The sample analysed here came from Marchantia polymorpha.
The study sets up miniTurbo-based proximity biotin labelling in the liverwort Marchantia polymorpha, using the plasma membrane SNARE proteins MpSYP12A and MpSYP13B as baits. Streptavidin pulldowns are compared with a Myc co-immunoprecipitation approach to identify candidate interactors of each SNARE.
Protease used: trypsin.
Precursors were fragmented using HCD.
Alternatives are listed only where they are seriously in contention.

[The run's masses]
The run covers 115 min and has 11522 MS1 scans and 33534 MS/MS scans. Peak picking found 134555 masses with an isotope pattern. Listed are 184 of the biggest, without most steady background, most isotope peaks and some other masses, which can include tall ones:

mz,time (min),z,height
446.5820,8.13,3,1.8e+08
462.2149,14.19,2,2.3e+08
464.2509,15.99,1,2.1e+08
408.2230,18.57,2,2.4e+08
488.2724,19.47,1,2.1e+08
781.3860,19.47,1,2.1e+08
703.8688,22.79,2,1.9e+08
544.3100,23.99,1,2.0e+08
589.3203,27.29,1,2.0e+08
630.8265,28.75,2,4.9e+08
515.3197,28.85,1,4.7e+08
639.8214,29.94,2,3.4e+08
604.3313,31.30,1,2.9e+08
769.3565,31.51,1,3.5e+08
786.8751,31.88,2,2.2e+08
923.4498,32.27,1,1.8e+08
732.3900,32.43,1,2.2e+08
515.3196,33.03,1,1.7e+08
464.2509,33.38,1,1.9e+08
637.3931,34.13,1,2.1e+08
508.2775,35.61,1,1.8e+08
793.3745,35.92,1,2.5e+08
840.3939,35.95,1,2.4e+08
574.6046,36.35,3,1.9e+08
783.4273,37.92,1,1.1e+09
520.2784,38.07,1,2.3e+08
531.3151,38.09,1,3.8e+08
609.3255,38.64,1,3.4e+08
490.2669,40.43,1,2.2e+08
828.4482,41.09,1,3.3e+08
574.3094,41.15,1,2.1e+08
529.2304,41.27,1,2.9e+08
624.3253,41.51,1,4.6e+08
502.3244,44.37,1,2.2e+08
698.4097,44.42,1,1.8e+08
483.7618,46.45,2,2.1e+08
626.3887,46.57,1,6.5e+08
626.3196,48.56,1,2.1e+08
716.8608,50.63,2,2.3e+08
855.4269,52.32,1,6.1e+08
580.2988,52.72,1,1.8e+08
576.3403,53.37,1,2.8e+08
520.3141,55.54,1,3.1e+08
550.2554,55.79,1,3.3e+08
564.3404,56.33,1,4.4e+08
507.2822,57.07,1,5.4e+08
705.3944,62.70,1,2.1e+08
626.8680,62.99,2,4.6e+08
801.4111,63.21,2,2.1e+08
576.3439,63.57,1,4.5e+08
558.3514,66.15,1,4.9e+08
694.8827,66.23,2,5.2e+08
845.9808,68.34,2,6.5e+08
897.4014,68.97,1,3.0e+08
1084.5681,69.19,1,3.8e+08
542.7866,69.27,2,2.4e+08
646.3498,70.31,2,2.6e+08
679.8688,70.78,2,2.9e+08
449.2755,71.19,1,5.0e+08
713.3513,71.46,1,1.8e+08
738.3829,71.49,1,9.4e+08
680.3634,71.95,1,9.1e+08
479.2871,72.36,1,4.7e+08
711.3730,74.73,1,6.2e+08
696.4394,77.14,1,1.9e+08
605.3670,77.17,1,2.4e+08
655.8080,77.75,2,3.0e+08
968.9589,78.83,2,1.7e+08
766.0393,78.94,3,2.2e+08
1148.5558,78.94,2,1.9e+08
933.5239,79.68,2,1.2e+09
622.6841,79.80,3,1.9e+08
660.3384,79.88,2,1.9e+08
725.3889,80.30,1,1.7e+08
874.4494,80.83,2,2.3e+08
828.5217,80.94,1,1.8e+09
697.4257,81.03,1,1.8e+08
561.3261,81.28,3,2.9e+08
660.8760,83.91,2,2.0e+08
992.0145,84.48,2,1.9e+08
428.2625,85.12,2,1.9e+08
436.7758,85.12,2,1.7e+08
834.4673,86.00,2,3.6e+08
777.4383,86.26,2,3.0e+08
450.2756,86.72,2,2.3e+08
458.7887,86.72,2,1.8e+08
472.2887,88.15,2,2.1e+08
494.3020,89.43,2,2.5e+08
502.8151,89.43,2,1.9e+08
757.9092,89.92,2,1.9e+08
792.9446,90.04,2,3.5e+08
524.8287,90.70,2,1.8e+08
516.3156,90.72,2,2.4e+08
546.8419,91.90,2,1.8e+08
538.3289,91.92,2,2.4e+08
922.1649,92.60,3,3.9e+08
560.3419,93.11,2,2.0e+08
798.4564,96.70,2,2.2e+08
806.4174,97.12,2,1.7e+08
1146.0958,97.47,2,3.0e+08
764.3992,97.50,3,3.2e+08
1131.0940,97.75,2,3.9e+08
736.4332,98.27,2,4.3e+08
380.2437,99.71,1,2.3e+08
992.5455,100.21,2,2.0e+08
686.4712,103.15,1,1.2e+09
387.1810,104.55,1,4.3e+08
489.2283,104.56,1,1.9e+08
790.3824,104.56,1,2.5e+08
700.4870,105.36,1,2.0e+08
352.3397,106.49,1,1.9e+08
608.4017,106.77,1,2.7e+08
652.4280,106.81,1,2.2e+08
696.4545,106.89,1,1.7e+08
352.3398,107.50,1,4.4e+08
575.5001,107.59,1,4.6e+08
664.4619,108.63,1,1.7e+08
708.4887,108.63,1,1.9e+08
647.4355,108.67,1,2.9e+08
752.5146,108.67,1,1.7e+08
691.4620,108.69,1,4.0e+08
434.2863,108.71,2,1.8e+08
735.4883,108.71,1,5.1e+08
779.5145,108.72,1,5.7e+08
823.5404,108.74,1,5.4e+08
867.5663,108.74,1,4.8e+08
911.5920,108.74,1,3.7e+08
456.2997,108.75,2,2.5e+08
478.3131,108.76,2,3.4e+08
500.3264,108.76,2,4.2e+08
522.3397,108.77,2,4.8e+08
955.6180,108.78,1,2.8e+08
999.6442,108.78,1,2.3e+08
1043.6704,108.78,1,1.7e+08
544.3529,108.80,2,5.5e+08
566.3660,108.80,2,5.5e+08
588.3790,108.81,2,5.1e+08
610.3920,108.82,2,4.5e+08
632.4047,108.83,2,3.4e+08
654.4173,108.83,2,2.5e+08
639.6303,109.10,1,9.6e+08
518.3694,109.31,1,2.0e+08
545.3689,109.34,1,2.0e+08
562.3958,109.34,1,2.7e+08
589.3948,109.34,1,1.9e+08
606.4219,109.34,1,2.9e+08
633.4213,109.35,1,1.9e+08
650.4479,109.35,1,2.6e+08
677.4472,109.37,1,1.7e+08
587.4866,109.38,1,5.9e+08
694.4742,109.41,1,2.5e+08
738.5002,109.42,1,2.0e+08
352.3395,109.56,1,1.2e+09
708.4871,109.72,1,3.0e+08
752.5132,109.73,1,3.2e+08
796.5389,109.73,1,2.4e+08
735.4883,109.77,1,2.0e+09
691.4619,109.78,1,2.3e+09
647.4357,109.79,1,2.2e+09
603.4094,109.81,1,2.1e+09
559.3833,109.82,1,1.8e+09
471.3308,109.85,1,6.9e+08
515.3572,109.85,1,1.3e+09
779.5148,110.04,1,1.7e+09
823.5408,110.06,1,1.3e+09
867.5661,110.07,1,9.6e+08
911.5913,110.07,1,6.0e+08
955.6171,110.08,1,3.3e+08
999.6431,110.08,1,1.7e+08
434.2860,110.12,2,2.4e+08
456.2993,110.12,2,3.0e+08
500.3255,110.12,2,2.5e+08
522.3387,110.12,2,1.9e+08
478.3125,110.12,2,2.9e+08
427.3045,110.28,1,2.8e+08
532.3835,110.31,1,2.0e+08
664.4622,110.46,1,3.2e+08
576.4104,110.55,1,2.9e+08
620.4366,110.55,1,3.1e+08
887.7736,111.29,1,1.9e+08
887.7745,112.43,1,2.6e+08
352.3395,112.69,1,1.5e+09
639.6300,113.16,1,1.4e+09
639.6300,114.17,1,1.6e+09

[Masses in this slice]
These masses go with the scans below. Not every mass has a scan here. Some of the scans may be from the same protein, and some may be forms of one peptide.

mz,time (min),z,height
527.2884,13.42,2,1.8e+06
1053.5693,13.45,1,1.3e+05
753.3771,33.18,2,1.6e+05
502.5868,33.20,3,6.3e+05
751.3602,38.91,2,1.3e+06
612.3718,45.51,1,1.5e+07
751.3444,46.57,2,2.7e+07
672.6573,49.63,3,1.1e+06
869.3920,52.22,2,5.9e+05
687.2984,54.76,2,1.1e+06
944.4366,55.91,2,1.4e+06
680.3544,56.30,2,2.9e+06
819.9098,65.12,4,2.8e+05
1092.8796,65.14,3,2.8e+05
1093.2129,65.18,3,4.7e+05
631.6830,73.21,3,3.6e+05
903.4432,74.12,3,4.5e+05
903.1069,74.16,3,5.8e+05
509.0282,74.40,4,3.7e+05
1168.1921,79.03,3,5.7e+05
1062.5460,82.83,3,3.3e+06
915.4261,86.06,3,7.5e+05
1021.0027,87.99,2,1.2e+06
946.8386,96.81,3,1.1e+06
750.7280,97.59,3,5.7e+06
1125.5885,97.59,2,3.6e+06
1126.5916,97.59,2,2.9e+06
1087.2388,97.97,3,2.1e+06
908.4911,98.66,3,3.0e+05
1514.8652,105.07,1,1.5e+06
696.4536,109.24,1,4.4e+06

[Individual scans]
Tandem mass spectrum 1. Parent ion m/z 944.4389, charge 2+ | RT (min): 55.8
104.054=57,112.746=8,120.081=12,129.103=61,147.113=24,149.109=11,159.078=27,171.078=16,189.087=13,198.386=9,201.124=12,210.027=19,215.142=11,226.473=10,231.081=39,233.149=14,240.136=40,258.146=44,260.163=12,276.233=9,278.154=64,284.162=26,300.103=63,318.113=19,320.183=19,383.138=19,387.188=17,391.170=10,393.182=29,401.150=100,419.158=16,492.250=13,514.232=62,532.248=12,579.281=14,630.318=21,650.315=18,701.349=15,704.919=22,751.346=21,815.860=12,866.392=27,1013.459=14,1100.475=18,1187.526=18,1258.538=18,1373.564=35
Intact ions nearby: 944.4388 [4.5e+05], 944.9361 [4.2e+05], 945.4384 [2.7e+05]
Peptide call: SAVEKDASSFTDASVDMK
Estimated confidence: secure, 99%
Protein: LysM domain-containing protein (AXG93_3265s1020, A0A176VM98)
Peak annotations: 147.113 = y1, 278.154 = y2, 393.182 = y3, 492.250 = y4, 579.281 = y5, 650.315 = y6, 866.392 = y8, 1013.459 = y9, 1100.475 = y10, 1187.526 = y11, 751.346 = y14++, 815.860 = y15++, 159.078 = b2, 258.146 = b3, 387.188 = b4, 630.318 = b6, 701.349 = b7, 129.103 = y1-H2O, 240.136 = b3-H2O, 104.054 = immonium M, 120.081 = immonium F

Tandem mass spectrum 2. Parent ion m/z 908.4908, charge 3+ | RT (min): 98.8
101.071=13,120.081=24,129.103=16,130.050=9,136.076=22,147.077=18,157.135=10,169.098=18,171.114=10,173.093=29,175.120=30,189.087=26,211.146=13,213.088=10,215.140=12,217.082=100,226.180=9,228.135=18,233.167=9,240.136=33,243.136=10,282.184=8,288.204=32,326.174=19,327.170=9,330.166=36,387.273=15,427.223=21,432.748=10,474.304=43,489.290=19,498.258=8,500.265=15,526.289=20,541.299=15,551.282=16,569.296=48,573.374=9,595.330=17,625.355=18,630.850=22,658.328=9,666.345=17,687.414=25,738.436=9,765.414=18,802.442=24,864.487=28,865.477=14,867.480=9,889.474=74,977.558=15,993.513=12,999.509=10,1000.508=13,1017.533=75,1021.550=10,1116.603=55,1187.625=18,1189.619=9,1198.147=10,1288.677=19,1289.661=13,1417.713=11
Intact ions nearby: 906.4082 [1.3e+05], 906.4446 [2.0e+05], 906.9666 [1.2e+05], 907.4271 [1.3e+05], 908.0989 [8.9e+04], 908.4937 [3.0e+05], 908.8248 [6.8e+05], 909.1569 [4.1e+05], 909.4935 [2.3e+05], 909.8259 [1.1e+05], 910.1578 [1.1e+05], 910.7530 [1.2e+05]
Peptide call: SELPAAPSIEVVIETAVQSDNVSVLR
Estimated confidence: secure, 99%
Protein: Uncharacterized protein (AXG93_531s1040, A0A176VQQ1)
Peak annotations: 175.120 = y1, 288.204 = y2, 387.273 = y3, 474.304 = y4, 573.374 = y5, 687.414 = y6, 802.442 = y7, 889.474 = y8, 1017.533 = y9, 1116.603 = y10, 1187.625 = y11, 1288.677 = y12, 1417.713 = y13, 217.082 = b2, 330.166 = b3, 427.223 = b4, 498.258 = b5, 569.296 = b6, 666.345 = b7, 999.509 = y9-H2O, 1000.508 = y9-NH3, 500.265 = y9-H2O++, 551.282 = b6-H2O, 189.087 = a2, 541.299 = a6, 169.098 = internal PA, 171.114 = internal AV, 173.093 = internal TA, 211.146 = internal LP, 215.140 = internal EL-CO, 228.135 = internal VQ, 240.136 = internal PAA, 243.136 = internal EL, 282.184 = internal LPA, 526.289 = internal PSIEV, 625.355 = internal PSIEVV, 101.071 = immonium Q

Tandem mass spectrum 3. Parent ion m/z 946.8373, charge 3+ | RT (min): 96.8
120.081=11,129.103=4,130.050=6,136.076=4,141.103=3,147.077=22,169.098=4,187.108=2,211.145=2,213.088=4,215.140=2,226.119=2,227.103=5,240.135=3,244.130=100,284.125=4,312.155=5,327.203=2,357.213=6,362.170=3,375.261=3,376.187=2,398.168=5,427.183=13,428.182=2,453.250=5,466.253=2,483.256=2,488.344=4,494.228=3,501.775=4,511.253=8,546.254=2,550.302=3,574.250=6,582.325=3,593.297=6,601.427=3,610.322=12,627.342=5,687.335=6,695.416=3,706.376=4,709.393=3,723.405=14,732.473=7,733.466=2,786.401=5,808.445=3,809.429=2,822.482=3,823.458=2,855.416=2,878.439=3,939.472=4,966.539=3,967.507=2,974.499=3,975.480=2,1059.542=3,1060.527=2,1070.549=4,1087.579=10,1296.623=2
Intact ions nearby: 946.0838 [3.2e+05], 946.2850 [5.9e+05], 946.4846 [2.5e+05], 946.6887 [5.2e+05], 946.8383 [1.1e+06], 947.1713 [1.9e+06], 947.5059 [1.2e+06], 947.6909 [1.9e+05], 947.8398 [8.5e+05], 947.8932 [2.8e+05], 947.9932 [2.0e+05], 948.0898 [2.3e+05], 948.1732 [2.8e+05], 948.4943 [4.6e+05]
Peptide call: VFDVKEANAIPDVDFIVPGENLVIPQ
Estimated confidence: probable, 90%
Protein: LysM domain-containing protein (AXG93_3265s1020, A0A176VM98)
Peak annotations: 147.077 = y1, 244.130 = y2, 357.213 = y3, 966.539 = y9, 362.170 = b3, 974.499 = b9, 1087.579 = b10, 130.050 = y1-NH3, 226.119 = y2-H2O, 227.103 = y2-NH3, 1070.549 = b10-NH3, 211.145 = internal IP, 213.088 = internal PD, 284.125 = internal PGE, 312.155 = internal PDV, 327.203 = internal NLV, 376.187 = internal DFI, 398.168 = internal PGEN, 427.183 = internal PDVD, 511.253 = internal PGENL, 574.250 = internal PDVDF, 610.322 = internal PGENLV, 687.335 = internal PDVDFI, 120.081 = immonium F

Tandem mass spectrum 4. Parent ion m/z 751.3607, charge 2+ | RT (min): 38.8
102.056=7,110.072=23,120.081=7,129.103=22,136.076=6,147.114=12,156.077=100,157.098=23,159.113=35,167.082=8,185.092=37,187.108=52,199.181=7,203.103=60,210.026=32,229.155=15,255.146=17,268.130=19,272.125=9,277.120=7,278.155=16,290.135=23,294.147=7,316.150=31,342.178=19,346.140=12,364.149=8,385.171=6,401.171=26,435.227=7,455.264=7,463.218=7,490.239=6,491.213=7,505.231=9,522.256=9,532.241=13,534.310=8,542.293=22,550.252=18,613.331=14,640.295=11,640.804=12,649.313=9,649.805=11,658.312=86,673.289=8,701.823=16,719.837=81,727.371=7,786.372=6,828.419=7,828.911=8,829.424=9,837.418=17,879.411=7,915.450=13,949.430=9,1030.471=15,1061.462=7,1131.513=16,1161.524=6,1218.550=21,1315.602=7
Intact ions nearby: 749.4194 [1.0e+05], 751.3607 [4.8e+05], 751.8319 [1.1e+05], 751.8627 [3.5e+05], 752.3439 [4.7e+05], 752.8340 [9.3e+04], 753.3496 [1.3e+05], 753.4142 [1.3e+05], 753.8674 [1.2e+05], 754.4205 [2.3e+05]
Peptide call: VSPSTDSTNASLSVH
Estimated confidence: secure, 99%
Protein: Uncharacterized protein (AXG93_531s1040, A0A176VQQ1)
Peak annotations: 156.077 = y1, 255.146 = y2, 342.178 = y3, 455.264 = y4, 542.293 = y5, 613.331 = y6, 727.371 = y7, 828.419 = y8, 915.450 = y9, 1030.471 = y10, 1131.513 = y11, 1218.550 = y12, 1315.602 = y13, 658.312 = y13++, 701.823 = y14++, 187.108 = b2, 649.313 = y13-H2O++, 649.805 = y13-NH3++, 159.113 = a2, 157.098 = internal SP-CO, 167.082 = internal SP-H2O, 185.092 = internal SP, 272.125 = internal SPS, 110.072 = immonium H

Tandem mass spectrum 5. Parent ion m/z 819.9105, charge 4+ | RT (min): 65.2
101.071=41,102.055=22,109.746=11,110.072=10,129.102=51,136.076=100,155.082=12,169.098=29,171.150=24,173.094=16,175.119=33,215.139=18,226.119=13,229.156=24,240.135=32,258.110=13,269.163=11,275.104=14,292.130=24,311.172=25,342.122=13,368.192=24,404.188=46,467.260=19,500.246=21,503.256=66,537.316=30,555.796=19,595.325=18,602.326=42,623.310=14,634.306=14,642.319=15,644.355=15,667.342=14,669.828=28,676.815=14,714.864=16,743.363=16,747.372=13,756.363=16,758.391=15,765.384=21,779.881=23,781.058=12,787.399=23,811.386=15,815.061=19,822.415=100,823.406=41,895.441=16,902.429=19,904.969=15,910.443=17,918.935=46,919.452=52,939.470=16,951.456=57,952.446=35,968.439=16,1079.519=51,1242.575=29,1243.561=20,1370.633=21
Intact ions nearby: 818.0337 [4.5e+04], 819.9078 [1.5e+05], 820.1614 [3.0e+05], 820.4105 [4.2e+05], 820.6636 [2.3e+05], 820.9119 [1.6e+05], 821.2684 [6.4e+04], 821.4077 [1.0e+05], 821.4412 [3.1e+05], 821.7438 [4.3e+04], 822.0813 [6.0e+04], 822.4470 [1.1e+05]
Peptide call: VVKEEQGPAATATSAPAAAGVQYQEGYVVNDR
Estimated confidence: probable, 90%
Protein: Serine aminopeptidase S33 domain-containing protein (AXG93_2091s1170, A0A176W6F0)
Peak annotations: 175.119 = y1, 404.188 = y3, 503.256 = y4, 602.326 = y5, 765.384 = y6, 822.415 = y7, 951.456 = y8, 1079.519 = y9, 1242.575 = y10, 1370.633 = y11, 918.935 = y17++, 555.796 = b11++, 747.372 = y6-H2O, 676.815 = y11-H2O++, 910.443 = y17-NH3++, 171.150 = a2, 155.082 = internal GP, 169.098 = internal PA, 173.094 = internal AT, 226.119 = internal GPA, 240.135 = internal PAA, 258.110 = internal EQ, 292.130 = internal QY, 311.172 = internal APAA, 368.192 = internal PAAAG, 467.260 = internal PAAAGV, 101.071 = immonium Q, 102.055 = immonium E, 136.076 = immonium Y

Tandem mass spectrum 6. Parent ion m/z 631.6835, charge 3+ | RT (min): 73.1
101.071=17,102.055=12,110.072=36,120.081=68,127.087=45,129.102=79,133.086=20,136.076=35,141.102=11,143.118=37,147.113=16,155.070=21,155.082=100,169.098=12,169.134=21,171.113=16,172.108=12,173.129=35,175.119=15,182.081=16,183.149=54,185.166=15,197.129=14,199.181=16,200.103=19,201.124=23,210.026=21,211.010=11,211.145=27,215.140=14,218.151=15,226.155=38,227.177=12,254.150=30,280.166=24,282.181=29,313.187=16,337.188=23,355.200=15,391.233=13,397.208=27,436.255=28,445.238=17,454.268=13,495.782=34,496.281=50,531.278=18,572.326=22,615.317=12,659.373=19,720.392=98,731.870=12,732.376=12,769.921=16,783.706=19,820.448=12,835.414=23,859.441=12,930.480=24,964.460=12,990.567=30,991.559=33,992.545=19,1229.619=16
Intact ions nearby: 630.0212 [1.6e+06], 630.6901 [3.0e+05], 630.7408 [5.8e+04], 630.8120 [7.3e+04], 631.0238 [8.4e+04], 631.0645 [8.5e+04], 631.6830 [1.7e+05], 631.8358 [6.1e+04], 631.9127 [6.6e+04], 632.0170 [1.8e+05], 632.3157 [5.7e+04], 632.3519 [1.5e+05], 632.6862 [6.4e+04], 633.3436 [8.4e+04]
Peptide call: GPVTVPIADLAAEKPSEAK
Estimated confidence: secure, 99%
Protein: NAC domain-containing protein (AXG93_1962s1350, A0A176WDG2)
Peak annotations: 147.113 = y1, 218.151 = y2, 531.278 = y5, 659.373 = y6, 859.441 = y8, 930.480 = y9, 1229.619 = y12, 615.317 = y12++, 720.392 = y14++, 769.921 = y15++, 820.448 = y16++, 155.082 = b2, 254.150 = b3, 355.200 = b4, 454.268 = b5, 129.102 = y1-H2O, 201.124 = y2-NH3, 337.188 = b4-H2O, 436.255 = b5-H2O, 127.087 = a2, 226.155 = a3, 282.181 = internal PIA, 313.187 = internal KPS, 397.208 = internal PIAD, 102.055 = immonium E

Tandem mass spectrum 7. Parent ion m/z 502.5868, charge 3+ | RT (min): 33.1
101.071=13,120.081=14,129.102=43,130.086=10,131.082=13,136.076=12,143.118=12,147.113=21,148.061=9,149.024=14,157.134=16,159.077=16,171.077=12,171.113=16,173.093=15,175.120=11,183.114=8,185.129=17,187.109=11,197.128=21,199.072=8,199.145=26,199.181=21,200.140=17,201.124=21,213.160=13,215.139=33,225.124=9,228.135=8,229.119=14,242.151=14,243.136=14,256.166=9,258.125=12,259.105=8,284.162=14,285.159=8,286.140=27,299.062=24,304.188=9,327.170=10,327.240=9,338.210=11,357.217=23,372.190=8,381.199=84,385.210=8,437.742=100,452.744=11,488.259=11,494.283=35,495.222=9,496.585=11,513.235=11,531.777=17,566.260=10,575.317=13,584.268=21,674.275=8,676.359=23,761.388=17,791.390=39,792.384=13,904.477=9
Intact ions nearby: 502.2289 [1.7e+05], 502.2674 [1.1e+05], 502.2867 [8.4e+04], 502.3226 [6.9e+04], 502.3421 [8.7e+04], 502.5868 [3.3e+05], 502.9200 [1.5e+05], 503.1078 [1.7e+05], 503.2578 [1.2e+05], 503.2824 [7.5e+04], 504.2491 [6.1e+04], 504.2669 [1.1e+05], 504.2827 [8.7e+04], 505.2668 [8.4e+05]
Peptide call: QSDLSALDTDNKAK
Estimated confidence: secure, 99%
Protein: Serine aminopeptidase S33 domain-containing protein (AXG93_2091s1170, A0A176W6F0)
Peak annotations: 147.113 = y1, 575.317 = y5, 676.359 = y6, 791.390 = y7, 904.477 = y8, 452.744 = y8++, 488.259 = y9++, 531.777 = y10++, 129.102 = y1-H2O, 130.086 = y1-NH3, 200.140 = y2-H2O, 201.124 = y2-NH3, 199.072 = b2-NH3, 513.235 = b5-H2O, 584.268 = b6-H2O, 101.071 = a1, 496.585 = precursor-H2O+++

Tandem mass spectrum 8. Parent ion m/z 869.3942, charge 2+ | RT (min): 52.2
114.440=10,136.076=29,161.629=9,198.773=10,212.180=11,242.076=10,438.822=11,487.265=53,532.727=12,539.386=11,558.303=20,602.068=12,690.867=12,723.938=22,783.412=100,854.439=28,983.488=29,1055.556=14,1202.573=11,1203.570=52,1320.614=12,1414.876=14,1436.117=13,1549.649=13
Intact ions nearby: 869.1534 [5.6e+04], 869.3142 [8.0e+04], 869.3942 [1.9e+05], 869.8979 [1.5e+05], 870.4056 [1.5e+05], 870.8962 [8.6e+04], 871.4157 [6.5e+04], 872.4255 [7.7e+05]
Peptide call: GSDAGFGYEAPQAPSQR
Estimated confidence: probable, 90%
Protein: Protein NO VEIN C-terminal domain-containing protein (AXG93_2528s1220, A0A176WNR2)
Peak annotations: 487.265 = y4, 558.303 = y5, 783.412 = y7, 854.439 = y8, 983.488 = y9, 1203.570 = y11, 242.076 = b3-H2O, 136.076 = immonium Y

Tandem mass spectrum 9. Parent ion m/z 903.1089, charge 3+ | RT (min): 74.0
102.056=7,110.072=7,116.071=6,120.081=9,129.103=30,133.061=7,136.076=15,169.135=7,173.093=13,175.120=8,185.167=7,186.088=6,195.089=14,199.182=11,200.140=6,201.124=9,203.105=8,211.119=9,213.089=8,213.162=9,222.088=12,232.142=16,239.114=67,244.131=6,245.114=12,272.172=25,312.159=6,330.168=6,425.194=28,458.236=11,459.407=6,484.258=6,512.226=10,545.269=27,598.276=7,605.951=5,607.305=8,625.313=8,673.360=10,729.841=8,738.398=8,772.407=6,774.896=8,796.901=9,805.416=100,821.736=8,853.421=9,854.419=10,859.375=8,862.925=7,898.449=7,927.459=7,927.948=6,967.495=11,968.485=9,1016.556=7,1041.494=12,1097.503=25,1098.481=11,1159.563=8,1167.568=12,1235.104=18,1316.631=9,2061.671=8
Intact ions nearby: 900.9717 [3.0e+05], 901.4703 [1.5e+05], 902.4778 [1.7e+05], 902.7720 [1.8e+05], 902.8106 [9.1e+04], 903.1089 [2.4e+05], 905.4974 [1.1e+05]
Peptide call: THWSLLDEDPPVASNEEIKSPEGR picked at isotope +1
Estimated confidence: secure, 99%
Protein: Uncharacterized protein (AXG93_531s1040, A0A176VQQ1)
Peak annotations: 175.120 = y1, 232.142 = y2, 458.236 = y4, 545.269 = y5, 673.360 = y6, 1316.631 = y12, 805.416 = y15++, 862.925 = y16++, 927.459 = y17++, 1041.494 = y19++, 239.114 = b2, 425.194 = b3, 512.226 = b4, 625.313 = b5, 738.398 = b6, 853.421 = b7, 1097.503 = b9, 898.449 = y8-NH3, 796.901 = y15-NH3++, 854.419 = y16-NH3++, 607.305 = b5-H2O, 211.119 = a2, 201.124 = internal SL, 213.089 = internal DP, 102.056 = immonium E, 110.072 = immonium H

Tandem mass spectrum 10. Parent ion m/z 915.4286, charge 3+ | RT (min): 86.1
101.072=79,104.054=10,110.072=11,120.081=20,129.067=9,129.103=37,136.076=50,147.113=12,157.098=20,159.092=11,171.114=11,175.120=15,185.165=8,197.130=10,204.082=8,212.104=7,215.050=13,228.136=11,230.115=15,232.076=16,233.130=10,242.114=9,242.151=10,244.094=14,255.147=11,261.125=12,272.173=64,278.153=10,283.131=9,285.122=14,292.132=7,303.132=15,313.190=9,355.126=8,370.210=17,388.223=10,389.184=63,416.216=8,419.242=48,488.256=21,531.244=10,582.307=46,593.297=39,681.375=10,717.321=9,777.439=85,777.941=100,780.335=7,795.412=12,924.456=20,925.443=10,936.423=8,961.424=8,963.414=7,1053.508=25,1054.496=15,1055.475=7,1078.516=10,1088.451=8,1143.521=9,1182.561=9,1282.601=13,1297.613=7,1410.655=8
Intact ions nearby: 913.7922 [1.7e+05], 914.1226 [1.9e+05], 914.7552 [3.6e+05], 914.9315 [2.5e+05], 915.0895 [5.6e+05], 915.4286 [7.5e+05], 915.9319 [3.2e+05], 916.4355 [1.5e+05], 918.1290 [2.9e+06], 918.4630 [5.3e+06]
Peptide call: SSQIDWQDQMLQTQEENVYFPR picked at isotope +2
Estimated confidence: probable, 90%
Protein: Uncharacterized protein (AXG93_531s1040, A0A176VQQ1)
Peak annotations: 175.120 = y1, 272.173 = y2, 419.242 = y3, 582.307 = y4, 681.375 = y5, 795.412 = y6, 924.456 = y7, 1053.508 = y8, 1282.601 = y10, 1410.655 = y11, 303.132 = b3, 416.216 = b4, 531.244 = b5, 717.321 = b6, 255.147 = y2-NH3, 285.122 = b3-H2O, 388.223 = a4, 101.072 = immonium Q, 104.054 = immonium M, 120.081 = immonium F, 136.076 = immonium Y, 159.092 = immonium W

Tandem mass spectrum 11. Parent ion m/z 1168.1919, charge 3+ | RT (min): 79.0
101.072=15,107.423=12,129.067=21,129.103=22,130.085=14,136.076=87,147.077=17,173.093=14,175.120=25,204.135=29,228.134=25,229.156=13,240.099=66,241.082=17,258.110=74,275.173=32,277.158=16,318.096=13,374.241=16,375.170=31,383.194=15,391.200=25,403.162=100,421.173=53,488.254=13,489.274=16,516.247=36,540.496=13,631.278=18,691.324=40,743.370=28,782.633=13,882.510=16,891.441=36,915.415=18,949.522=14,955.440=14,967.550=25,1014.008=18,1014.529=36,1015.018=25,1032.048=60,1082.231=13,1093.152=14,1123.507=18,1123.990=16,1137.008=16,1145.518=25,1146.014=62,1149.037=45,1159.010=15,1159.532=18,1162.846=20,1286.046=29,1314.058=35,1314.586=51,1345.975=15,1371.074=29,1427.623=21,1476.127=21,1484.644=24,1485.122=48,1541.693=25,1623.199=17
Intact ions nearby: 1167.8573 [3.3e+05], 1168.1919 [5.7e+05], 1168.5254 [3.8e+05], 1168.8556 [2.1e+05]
Peptide call: EQYLNLNGPSSGENRDSEEESFQSLSDDVAGK picked at isotope +1
Estimated confidence: probable, 90%
Protein: Uncharacterized protein (AXG93_531s1040, A0A176VQQ1)
Peak annotations: 204.135 = y2, 275.173 = y3, 374.241 = y4, 489.274 = y5, 691.324 = y7, 891.441 = y9, 1314.058 = y25++, 1371.074 = y26++, 1427.623 = y27++, 1484.644 = y28++, 258.110 = b2, 421.173 = b3, 129.103 = y1-H2O, 130.085 = y1-NH3, 1476.127 = y28-NH3++, 240.099 = b2-H2O, 241.082 = b2-NH3, 403.162 = b3-H2O, 516.247 = b4-H2O, 631.278 = b5-NH3, 743.370 = b6-H2O, 915.415 = b8-NH3, 129.067 = internal AG, 228.134 = internal LN, 318.096 = internal SDD, 391.200 = internal YLN, 101.072 = immonium Q, 136.076 = immonium Y

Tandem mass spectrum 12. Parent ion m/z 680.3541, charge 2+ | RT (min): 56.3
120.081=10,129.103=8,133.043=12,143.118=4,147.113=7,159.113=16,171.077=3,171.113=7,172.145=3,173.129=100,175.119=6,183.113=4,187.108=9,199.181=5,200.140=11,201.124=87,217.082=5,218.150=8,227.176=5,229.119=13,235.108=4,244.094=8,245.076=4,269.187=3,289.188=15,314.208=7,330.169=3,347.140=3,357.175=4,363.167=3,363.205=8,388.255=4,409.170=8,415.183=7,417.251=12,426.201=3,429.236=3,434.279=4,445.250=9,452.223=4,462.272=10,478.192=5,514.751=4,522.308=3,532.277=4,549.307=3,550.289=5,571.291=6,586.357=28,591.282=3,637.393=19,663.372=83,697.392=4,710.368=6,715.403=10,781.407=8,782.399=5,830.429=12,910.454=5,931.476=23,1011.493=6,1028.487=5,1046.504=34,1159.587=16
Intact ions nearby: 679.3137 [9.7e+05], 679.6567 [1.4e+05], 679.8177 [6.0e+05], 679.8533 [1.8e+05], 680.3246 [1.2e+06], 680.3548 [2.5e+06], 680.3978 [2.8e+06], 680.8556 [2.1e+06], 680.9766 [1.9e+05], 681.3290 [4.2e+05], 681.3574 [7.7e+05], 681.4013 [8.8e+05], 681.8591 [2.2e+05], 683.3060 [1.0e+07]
Peptide call: SLLDTDEPTVAAK
Estimated confidence: secure, 99%
Protein: Uncharacterized protein (AXG93_531s1040, A0A176VQQ1)
Peak annotations: 147.113 = y1, 218.150 = y2, 289.188 = y3, 388.255 = y4, 586.357 = y6, 715.403 = y7, 830.429 = y8, 931.476 = y9, 1046.504 = y10, 1159.587 = y11, 201.124 = b2, 314.208 = b3, 429.236 = b4, 129.103 = y1-H2O, 200.140 = y2-H2O, 697.392 = y7-H2O, 1028.487 = y10-H2O, 514.751 = y10-H2O++, 571.291 = y11-H2O++, 183.113 = b2-H2O, 173.129 = a2, 143.118 = internal VA-CO, 171.113 = internal VA, 199.181 = internal LL-CO, 217.082 = internal DT, 227.176 = internal LL, 229.119 = internal LD, 245.076 = internal DE, 330.169 = internal LDT

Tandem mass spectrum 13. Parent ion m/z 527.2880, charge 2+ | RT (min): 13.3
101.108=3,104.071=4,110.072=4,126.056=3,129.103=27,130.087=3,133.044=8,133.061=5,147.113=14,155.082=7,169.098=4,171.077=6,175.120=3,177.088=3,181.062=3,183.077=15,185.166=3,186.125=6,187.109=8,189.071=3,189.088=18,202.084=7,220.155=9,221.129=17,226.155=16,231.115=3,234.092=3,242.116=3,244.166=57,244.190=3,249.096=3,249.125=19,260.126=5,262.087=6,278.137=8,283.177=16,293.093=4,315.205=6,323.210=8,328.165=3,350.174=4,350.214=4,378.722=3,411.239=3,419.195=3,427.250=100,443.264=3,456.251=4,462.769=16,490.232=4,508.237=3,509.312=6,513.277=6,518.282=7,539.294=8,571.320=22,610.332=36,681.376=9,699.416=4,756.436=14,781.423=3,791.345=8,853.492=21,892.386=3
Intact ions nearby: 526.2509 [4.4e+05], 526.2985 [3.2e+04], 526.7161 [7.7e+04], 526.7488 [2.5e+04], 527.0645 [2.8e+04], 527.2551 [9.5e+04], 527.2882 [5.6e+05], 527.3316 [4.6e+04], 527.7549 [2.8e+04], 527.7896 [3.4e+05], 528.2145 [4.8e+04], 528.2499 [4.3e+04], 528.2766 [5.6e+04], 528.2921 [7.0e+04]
Peptide call: [Acetyl]-SAPGKGAGAAPK
Estimated confidence: secure, 99%
Protein: LysM domain-containing protein (AXG93_3265s1020, A0A176VM98)
Peak annotations: 147.113 = y1, 244.166 = y2, 315.205 = y3, 443.264 = y5, 571.320 = y7, 699.416 = y8, 350.214 = y8++, 756.436 = y9, 378.722 = y9++, 853.492 = y10, 427.250 = y10++, 462.769 = y11++, 129.103 = y1-H2O, 130.087 = y1-NH3, 226.155 = y2-H2O, 183.077 = b2-H2O, 518.282 = precursor-H2O++, 155.082 = internal PG, 169.098 = internal AP, 186.125 = internal GK, 283.177 = internal PGK, 411.239 = internal PGKGA, 101.108 = immonium K

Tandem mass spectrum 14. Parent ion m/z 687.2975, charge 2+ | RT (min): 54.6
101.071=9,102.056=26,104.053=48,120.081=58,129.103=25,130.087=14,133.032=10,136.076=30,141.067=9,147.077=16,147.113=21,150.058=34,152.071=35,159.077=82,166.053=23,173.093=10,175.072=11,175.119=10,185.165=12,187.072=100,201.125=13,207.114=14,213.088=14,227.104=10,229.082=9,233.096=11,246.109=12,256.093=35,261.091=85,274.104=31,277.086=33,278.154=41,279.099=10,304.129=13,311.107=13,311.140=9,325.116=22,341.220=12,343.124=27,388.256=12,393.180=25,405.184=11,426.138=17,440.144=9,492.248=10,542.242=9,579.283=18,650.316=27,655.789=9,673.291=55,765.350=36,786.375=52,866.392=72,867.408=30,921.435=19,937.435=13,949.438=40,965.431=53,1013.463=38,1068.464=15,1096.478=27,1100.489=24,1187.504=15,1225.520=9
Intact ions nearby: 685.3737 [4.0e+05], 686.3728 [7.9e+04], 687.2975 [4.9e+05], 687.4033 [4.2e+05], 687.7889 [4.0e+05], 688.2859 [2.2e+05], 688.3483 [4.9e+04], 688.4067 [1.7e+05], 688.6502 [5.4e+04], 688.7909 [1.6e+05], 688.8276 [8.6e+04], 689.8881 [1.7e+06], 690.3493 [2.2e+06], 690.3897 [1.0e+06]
Compared with scan 1, the neutral mass is about 514.28 Da lighter. Shared peaks include scan 1's y2, y3, y4, y5, y6, y8, y9 and y10. Moved by the same mass: scan 1's b7 to 187.072 (b2 here).
Peptide call: DASSFTDASVDMK
Estimated confidence: secure, 99%
Protein: LysM domain-containing protein (AXG93_3265s1020, A0A176VM98)
Peak annotations: 147.113 = y1, 278.154 = y2, 393.180 = y3, 492.248 = y4, 579.283 = y5, 650.316 = y6, 765.350 = y7, 866.392 = y8, 1013.463 = y9, 1100.489 = y10, 187.072 = b2, 274.104 = b3, 129.103 = y1-H2O, 130.087 = y1-NH3, 542.242 = y10-NH3++, 256.093 = b3-H2O, 343.124 = b4-H2O, 159.077 = a2, 246.109 = a3, 147.077 = internal SS-CO, 175.072 = internal SS, 104.053 = immonium M, 120.081 = immonium F

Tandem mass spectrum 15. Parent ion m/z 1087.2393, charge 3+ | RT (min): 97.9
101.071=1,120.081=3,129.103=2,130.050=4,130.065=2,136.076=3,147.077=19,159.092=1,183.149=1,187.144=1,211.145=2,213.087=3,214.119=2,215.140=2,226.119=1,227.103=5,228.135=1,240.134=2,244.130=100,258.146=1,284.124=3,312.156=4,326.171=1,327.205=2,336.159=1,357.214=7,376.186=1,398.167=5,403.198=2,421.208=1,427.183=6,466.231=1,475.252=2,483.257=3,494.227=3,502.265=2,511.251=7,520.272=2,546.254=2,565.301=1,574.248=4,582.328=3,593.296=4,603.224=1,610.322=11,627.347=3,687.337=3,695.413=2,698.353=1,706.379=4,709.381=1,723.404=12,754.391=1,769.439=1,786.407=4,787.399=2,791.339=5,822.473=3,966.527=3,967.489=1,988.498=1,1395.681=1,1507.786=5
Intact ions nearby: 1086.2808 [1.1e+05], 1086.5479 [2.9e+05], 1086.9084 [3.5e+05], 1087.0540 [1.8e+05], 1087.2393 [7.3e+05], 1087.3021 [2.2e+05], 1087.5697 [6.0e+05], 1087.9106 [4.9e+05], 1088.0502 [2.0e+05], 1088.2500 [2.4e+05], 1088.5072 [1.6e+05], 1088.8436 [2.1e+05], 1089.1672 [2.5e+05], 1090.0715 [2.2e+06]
Peptide call: YGVTVFDVKEANAIPDVDFIVPGENLVIPQ picked at isotope +1
Estimated confidence: probable, 90%
Protein: LysM domain-containing protein (AXG93_3265s1020, A0A176VM98)
Peak annotations: 147.077 = y1, 244.130 = y2, 357.214 = y3, 966.527 = y9, 421.208 = b4, 520.272 = b5, 1507.786 = b14, 754.391 = b14++, 967.489 = b18++, 130.050 = y1-NH3, 226.119 = y2-H2O, 227.103 = y2-NH3, 403.198 = b4-H2O, 502.265 = b5-H2O, 183.149 = internal IP-CO, 211.145 = internal IP, 213.087 = internal PD, 228.135 = internal NL, 240.134 = internal KE-H2O, 258.146 = internal KE, 284.124 = internal PGE, 312.156 = internal PDV, 326.171 = internal IPD, 327.205 = internal NLV, 376.186 = internal DFI, 398.167 = internal PGEN, 427.183 = internal PDVD, 475.252 = internal VDFI, 511.251 = internal PGENL, 574.248 = internal PDVDF, 610.322 = internal PGENLV, 687.337 = internal PDVDFI, 101.071 = immonium Q, 120.081 = immonium F, 136.076 = immonium Y

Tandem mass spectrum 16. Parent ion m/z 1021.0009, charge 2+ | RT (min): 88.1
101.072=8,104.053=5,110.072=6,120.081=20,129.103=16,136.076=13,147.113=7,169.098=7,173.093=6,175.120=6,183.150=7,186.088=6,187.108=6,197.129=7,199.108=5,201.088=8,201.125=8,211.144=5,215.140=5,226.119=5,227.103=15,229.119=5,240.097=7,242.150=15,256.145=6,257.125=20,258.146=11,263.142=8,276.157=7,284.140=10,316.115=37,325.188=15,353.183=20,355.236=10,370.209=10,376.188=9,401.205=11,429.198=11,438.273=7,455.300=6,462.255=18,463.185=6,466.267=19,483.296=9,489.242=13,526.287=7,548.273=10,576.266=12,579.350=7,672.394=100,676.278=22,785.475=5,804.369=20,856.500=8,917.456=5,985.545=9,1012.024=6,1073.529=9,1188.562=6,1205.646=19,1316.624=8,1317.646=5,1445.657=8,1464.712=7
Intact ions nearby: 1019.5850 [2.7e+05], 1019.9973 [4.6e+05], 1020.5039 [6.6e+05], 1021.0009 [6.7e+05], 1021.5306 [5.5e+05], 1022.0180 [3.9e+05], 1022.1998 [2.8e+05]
Peptide call: AEDLFMQGYEAIPISVEK picked at isotope +1
Estimated confidence: favoured, 75%
Other possibilities: AEDLFMQ[Deamidated]GYEAIPISVEK (outside chance, 20%)
Protein: Uncharacterized protein (AXG93_531s1040, A0A176VQQ1)
Peak annotations, taking the likeliest candidate: 147.113 = y1, 276.157 = y2, 462.255 = y4, 672.394 = y6, 785.475 = y7, 985.545 = y9, 1205.646 = y11, 201.088 = b2, 316.115 = b3, 429.198 = b4, 576.266 = b5, 129.103 = y1-H2O, 258.146 = y2-H2O, 173.093 = a2, 401.205 = a4, 548.273 = a5, 169.098 = internal SV-H2O, 183.150 = internal IP-CO, 186.088 = internal QG, 187.108 = internal SV, 201.125 = internal IS, 211.144 = internal IP, 229.119 = internal DL, 376.188 = internal DLF, 526.287 = internal PISVE, 101.072 = immonium Q, 104.053 = immonium M, 120.081 = immonium F, 136.076 = immonium Y

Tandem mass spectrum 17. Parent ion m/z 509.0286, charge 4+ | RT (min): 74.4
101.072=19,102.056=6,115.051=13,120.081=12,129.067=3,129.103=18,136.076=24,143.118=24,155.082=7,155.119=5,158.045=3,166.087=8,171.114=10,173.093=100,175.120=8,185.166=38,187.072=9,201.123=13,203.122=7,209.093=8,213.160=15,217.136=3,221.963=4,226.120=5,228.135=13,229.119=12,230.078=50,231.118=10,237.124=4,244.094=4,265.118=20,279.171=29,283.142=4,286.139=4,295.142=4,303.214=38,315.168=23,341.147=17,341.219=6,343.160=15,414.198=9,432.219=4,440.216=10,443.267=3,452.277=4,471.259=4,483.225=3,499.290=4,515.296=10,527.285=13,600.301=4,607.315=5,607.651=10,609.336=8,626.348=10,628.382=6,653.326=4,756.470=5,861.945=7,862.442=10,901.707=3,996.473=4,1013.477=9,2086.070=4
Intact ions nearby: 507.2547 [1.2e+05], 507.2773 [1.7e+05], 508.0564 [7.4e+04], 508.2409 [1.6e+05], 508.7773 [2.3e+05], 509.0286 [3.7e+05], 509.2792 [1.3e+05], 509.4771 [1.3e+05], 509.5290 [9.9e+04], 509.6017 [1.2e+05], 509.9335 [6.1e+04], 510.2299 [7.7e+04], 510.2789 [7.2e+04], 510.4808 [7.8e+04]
Peptide call: IVPGADVYDQAFKLPDKR picked at isotope +1
Estimated confidence: secure, 99%
Protein: Serine aminopeptidase S33 domain-containing protein (AXG93_2091s1170, A0A176W6F0)
Peak annotations: 175.120 = y1, 303.214 = y2, 515.296 = y4, 628.382 = y5, 756.470 = y6, 452.277 = y7++, 609.336 = y10++, 861.945 = y15++, 607.315 = y16+++, 213.160 = b2, 443.267 = y7-H2O++, 185.166 = a2, 226.120 = internal PGA, 244.094 = internal GAD, 286.139 = internal ADV, 341.147 = internal PGAD, 343.160 = internal GADV, 440.216 = internal PGADV, 101.072 = immonium Q, 120.081 = immonium F, 136.076 = immonium Y, 607.651 = y16+++ iso1, 862.442 = y15++ iso1

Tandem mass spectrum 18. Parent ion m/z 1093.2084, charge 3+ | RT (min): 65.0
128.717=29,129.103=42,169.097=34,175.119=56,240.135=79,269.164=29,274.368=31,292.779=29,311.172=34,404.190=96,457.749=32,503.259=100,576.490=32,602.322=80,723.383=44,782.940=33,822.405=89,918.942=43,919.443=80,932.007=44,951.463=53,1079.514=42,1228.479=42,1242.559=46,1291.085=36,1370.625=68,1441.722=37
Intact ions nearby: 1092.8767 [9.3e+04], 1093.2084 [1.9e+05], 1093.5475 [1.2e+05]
Peptide call: VVKEEQGPAATATSAPAAAGVQYQEGYVVNDR picked at isotope +1
Estimated confidence: uncertain, 45%
Other possibilities: VVKEEQ[Deamidated]GPAATATSAPAAAGVQYQEGYVVNDR (uncertain, 40%)
Protein: Serine aminopeptidase S33 domain-containing protein (AXG93_2091s1170, A0A176W6F0)
Peak annotations, taking the likeliest candidate: 175.119 = y1, 404.190 = y3, 503.259 = y4, 602.322 = y5, 822.405 = y7, 951.463 = y8, 1079.514 = y9, 1242.559 = y10, 1370.625 = y11, 918.942 = y17++, 169.097 = internal PA, 240.135 = internal PAA, 311.172 = internal APAA, 919.443 = y17++ iso1

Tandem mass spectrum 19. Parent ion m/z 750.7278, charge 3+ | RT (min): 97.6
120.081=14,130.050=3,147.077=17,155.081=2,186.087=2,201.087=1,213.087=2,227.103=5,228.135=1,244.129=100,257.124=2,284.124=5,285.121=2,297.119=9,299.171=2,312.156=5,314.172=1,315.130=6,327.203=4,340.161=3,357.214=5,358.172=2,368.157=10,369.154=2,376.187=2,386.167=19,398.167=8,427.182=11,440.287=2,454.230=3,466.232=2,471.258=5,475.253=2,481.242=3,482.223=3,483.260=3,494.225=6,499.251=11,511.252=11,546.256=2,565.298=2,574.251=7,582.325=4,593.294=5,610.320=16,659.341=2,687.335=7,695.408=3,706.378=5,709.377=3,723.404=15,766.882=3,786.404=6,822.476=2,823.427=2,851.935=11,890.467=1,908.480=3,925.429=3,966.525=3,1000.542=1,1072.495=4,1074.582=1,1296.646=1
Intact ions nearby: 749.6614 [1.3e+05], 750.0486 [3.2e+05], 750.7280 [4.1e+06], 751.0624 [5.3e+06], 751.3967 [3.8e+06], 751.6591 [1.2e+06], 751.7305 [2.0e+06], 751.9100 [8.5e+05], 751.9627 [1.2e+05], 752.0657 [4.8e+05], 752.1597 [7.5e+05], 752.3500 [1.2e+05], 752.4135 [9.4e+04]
Relative to scan 3, the neutral mass is about 588.33 Da lighter. The peaks in common include scan 3's y1, y2, y3 and y9. Shifted by that mass: that scan's b9 to 386.167 (b4 here), b10 to 499.251 (b5 here).
Peptide call: EANAIPDVDFIVPGENLVIPQ
Estimated confidence: secure, 99%
Protein: LysM domain-containing protein (AXG93_3265s1020, A0A176VM98)
Peak annotations: 147.077 = y1, 244.129 = y2, 357.214 = y3, 966.525 = y9, 201.087 = b2, 315.130 = b3, 386.167 = b4, 499.251 = b5, 925.429 = b9, 1072.495 = b10, 130.050 = y1-NH3, 227.103 = y2-NH3, 297.119 = b3-H2O, 368.157 = b4-H2O, 481.242 = b5-H2O, 482.223 = b5-NH3, 358.172 = a4, 471.258 = a5, 155.081 = internal PG, 186.087 = internal AN, 213.087 = internal PD, 228.135 = internal NL, 257.124 = internal ANA, 284.124 = internal PGE, 299.171 = internal NAI, 312.156 = internal PDV, 327.203 = internal NLV, 376.187 = internal DFI, 398.167 = internal PGEN, 427.182 = internal PDVD, 440.287 = internal NLVI, 475.253 = internal VDFI, 511.252 = internal PGENL, 574.251 = internal PDVDF, 610.320 = internal PGENLV, 687.335 = internal PDVDFI, 120.081 = immonium F

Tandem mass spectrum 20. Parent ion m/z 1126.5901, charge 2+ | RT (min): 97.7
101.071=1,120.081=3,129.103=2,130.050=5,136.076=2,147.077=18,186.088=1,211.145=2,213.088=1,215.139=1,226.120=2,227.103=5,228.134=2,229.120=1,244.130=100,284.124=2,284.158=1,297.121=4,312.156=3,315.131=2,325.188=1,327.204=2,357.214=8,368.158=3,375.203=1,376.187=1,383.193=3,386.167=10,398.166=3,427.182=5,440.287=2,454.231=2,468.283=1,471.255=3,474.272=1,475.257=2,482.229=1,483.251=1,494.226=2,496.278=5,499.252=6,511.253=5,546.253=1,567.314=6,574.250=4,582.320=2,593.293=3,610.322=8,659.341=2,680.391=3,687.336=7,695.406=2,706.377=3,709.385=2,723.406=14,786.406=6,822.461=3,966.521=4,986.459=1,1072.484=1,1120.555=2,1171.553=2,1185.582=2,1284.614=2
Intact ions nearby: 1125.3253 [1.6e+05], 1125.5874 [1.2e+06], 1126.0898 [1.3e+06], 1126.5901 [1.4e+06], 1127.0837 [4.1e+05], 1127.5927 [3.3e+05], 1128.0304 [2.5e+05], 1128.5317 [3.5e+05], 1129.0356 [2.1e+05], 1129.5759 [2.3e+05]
Peptide call: EANAIPDVDFIVPGENLVIPQ picked at isotope +2
Estimated confidence: probable, 90%
Protein: LysM domain-containing protein (AXG93_3265s1020, A0A176VM98)
Peak annotations: 147.077 = y1, 244.130 = y2, 357.214 = y3, 966.521 = y9, 315.131 = b3, 386.167 = b4, 499.252 = b5, 1185.582 = b11, 130.050 = y1-NH3, 226.120 = y2-H2O, 227.103 = y2-NH3, 297.121 = b3-H2O, 368.158 = b4-H2O, 482.229 = b5-NH3, 471.255 = a5, 186.088 = internal AN, 211.145 = internal IP, 213.088 = internal PD, 228.134 = internal NL, 284.124 = internal PGE, 312.156 = internal PDV, 327.204 = internal NLV, 376.187 = internal DFI, 383.193 = internal VPGE, 398.166 = internal PGEN, 427.182 = internal PDVD, 440.287 = internal NLVI, 475.257 = internal VDFI, 511.253 = internal PGENL, 574.250 = internal PDVDF, 610.322 = internal PGENLV, 687.336 = internal PDVDFI, 101.071 = immonium Q, 120.081 = immonium F

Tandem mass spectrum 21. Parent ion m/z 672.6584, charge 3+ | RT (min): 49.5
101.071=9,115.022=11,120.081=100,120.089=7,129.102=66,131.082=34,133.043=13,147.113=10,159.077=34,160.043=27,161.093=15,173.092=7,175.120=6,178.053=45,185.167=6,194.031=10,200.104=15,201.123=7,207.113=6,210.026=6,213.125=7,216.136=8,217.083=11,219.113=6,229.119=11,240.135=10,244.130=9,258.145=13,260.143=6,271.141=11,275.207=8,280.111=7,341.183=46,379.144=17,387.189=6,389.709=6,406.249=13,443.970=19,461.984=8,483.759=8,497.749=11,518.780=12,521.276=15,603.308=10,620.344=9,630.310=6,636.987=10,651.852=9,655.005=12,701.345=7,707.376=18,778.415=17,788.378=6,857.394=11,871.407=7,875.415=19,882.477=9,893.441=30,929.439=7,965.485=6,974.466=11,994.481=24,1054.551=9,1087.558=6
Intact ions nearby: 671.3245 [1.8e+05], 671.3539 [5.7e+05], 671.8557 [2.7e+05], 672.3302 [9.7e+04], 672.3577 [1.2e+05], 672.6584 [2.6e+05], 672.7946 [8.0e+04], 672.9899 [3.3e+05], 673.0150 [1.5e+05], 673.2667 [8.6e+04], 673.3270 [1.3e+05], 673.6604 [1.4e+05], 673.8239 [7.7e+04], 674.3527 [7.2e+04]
Against scan 1, the neutral mass is about 128.09 Da heavier. The peaks in common include that scan's b2, b3, b4, b6, b7 and y1. Shifted by that mass: scan 1's y2 to 406.249 (y3 here), y3 to 521.276 (y4 here), y4 to 620.344 (y5 here), y5 to 707.376 (y6 here), y6 to 778.415 (y7 here).
Peptide call: SAVEKDASSFTDASVDMKK
Estimated confidence: secure, 99%
Protein: LysM domain-containing protein (AXG93_3265s1020, A0A176VM98)
Peak annotations: 147.113 = y1, 275.207 = y2, 406.249 = y3, 521.276 = y4, 620.344 = y5, 707.376 = y6, 778.415 = y7, 389.709 = y7++, 893.441 = y8, 994.481 = y9, 497.749 = y9++, 929.439 = y17++, 159.077 = b2, 258.145 = b3, 387.189 = b4, 630.310 = b6, 701.345 = b7, 788.378 = b8, 875.415 = b9, 129.102 = y1-H2O, 871.407 = y16-NH3++, 240.135 = b3-H2O, 857.394 = b9-H2O, 131.082 = a2, 201.123 = internal VE-CO, 216.136 = internal KD-CO, 217.083 = internal TD, 229.119 = internal VE, 244.130 = internal KD, 260.143 = internal MK, 120.081 = immonium F

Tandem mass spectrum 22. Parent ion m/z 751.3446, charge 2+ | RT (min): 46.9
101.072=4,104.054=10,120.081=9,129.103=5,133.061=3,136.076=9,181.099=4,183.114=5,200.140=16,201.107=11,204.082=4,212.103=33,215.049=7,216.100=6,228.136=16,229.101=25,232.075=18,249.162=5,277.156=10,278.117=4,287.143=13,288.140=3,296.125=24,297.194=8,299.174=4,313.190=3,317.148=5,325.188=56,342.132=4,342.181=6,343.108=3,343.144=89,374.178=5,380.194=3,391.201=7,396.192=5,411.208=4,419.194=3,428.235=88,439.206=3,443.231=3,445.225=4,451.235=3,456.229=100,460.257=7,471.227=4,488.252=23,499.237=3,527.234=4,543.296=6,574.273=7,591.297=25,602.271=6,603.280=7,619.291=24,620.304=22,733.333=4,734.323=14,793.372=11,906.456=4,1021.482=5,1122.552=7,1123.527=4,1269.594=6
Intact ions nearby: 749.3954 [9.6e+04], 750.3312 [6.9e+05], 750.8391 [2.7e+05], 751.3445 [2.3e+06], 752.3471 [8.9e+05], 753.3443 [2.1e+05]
Peptide call: AC[Carbamidomethyl]FTDLGNSTGETK picked at isotope +1
Estimated confidence: uncertain, 55%
Protein: Uncharacterized protein (AXG93_531s1040, A0A176VQQ1), if the peptide is right
Peak annotations: 793.372 = y8, 906.456 = y9, 1021.482 = y10, 1269.594 = y12, 232.075 = b2, 129.103 = y1-H2O, 204.082 = a2, 120.081 = immonium F

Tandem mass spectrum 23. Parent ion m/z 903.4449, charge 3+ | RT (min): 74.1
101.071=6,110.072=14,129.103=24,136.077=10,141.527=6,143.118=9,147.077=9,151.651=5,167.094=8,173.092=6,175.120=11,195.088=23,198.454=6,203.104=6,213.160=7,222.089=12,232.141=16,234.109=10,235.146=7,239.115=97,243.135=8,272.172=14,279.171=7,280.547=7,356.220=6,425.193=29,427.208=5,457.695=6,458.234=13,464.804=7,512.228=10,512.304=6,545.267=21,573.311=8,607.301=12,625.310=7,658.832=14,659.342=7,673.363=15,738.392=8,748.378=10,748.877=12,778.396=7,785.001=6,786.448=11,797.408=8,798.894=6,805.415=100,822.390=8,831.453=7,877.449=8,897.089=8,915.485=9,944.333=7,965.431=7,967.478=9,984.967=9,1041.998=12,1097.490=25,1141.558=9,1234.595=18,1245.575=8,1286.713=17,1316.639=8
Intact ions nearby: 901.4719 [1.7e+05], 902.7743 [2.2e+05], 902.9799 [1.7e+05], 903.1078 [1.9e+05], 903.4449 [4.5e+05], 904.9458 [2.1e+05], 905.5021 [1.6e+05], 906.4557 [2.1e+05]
Peptide call: THWSLLDEDPPVASNEEIKSPEGR picked at isotope +2
Estimated confidence: secure, 99%
Protein: Uncharacterized protein (AXG93_531s1040, A0A176VQQ1)
Peak annotations: 175.120 = y1, 232.141 = y2, 458.234 = y4, 545.267 = y5, 673.363 = y6, 786.448 = y7, 915.485 = y8, 1316.639 = y12, 658.832 = y12++, 805.415 = y15++, 984.967 = y18++, 1141.558 = y21++, 1234.595 = y22++, 239.115 = b2, 425.193 = b3, 512.228 = b4, 625.310 = b5, 738.392 = b6, 427.208 = b7++, 1097.490 = b9, 748.378 = y14-NH3++, 607.301 = b5-H2O, 897.089 = precursor-NH3+++, 243.135 = internal EI, 110.072 = immonium H, 748.877 = y14-NH3++ iso1

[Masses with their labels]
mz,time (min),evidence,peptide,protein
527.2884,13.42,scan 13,[Acetyl]-SAPGKGAGAAPK,LysM domain-containing protein (A0A176VM98)
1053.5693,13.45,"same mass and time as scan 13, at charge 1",[Acetyl]-SAPGKGAGAAPK,LysM domain-containing protein (A0A176VM98)
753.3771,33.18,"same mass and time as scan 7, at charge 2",QSDLSALDTDNKAK,Serine aminopeptidase S33 domain-containing protein (A0A176W6F0)
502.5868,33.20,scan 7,QSDLSALDTDNKAK,Serine aminopeptidase S33 domain-containing protein (A0A176W6F0)
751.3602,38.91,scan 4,VSPSTDSTNASLSVH,Uncharacterized protein (A0A176VQQ1)
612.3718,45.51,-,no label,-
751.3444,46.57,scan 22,AC[Carbamidomethyl]FTDLGNSTGETK picked at isotope +1 (uncertain),"Uncharacterized protein (A0A176VQQ1), if the peptide is right"
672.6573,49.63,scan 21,SAVEKDASSFTDASVDMKK,LysM domain-containing protein (A0A176VM98)
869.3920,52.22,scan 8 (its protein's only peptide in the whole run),GSDAGFGYEAPQAPSQR,Protein NO VEIN C-terminal domain-containing protein (A0A176WNR2) (rests on one peptide)
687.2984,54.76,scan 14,DASSFTDASVDMK,LysM domain-containing protein (A0A176VM98)
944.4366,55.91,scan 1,SAVEKDASSFTDASVDMK,LysM domain-containing protein (A0A176VM98)
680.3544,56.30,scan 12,SLLDTDEPTVAAK,Uncharacterized protein (A0A176VQQ1)
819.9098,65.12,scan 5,VVKEEQGPAATATSAPAAAGVQYQEGYVVNDR,Serine aminopeptidase S33 domain-containing protein (A0A176W6F0)
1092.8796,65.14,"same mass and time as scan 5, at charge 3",VVKEEQGPAATATSAPAAAGVQYQEGYVVNDR,Serine aminopeptidase S33 domain-containing protein (A0A176W6F0)
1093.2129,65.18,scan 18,VVKEEQGPAATATSAPAAAGVQYQEGYVVNDR picked at isotope +1 (uncertain),Serine aminopeptidase S33 domain-containing protein (A0A176W6F0)
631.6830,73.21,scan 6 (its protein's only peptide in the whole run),GPVTVPIADLAAEKPSEAK,NAC domain-containing protein (A0A176WDG2) (rests on one peptide)
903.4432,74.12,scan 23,THWSLLDEDPPVASNEEIKSPEGR picked at isotope +2,Uncharacterized protein (A0A176VQQ1)
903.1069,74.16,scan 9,THWSLLDEDPPVASNEEIKSPEGR picked at isotope +1,Uncharacterized protein (A0A176VQQ1)
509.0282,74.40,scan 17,IVPGADVYDQAFKLPDKR picked at isotope +1,Serine aminopeptidase S33 domain-containing protein (A0A176W6F0)
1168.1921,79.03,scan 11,EQYLNLNGPSSGENRDSEEESFQSLSDDVAGK picked at isotope +1,Uncharacterized protein (A0A176VQQ1)
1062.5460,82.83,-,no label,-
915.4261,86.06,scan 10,SSQIDWQDQMLQTQEENVYFPR picked at isotope +2,Uncharacterized protein (A0A176VQQ1)
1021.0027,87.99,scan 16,AEDLFMQGYEAIPISVEK picked at isotope +1 (uncertain),Uncharacterized protein (A0A176VQQ1)
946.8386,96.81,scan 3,VFDVKEANAIPDVDFIVPGENLVIPQ,LysM domain-containing protein (A0A176VM98)
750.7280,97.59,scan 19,EANAIPDVDFIVPGENLVIPQ,LysM domain-containing protein (A0A176VM98)
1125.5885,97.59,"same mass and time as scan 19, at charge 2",EANAIPDVDFIVPGENLVIPQ,LysM domain-containing protein (A0A176VM98)
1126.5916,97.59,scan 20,EANAIPDVDFIVPGENLVIPQ picked at isotope +2,LysM domain-containing protein (A0A176VM98)
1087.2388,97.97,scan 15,YGVTVFDVKEANAIPDVDFIVPGENLVIPQ picked at isotope +1,LysM domain-containing protein (A0A176VM98)
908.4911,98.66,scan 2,SELPAAPSIEVVIETAVQSDNVSVLR,Uncharacterized protein (A0A176VQQ1)
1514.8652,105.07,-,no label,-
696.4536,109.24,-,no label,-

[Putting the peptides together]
- Scans 1, 3, 13, 14, 15, 19, 20 and 21: 7 peptides of LysM domain-containing protein (AXG93_3265s1020, A0A176VM98). These scans cover residues 2-13, 47-65 and 93-122 of its 174 residues.
- Scans 2, 4, 9, 10, 11, 12, 16 and 23: 7 peptides of Uncharacterized protein (AXG93_531s1040, A0A176VQQ1). These scans cover residues 259-290, 422-447, 599-613, 1022-1039, 1066-1087, 1284-1296 and 1311-1334 of its 1457 residues. Scan 22 may belong here too.
- Scans 5, 7, 17 and 18: 3 peptides of Serine aminopeptidase S33 domain-containing protein (AXG93_2091s1170, A0A176W6F0). These scans cover residues 2-33, 221-238 and 359-372 of its 401 residues.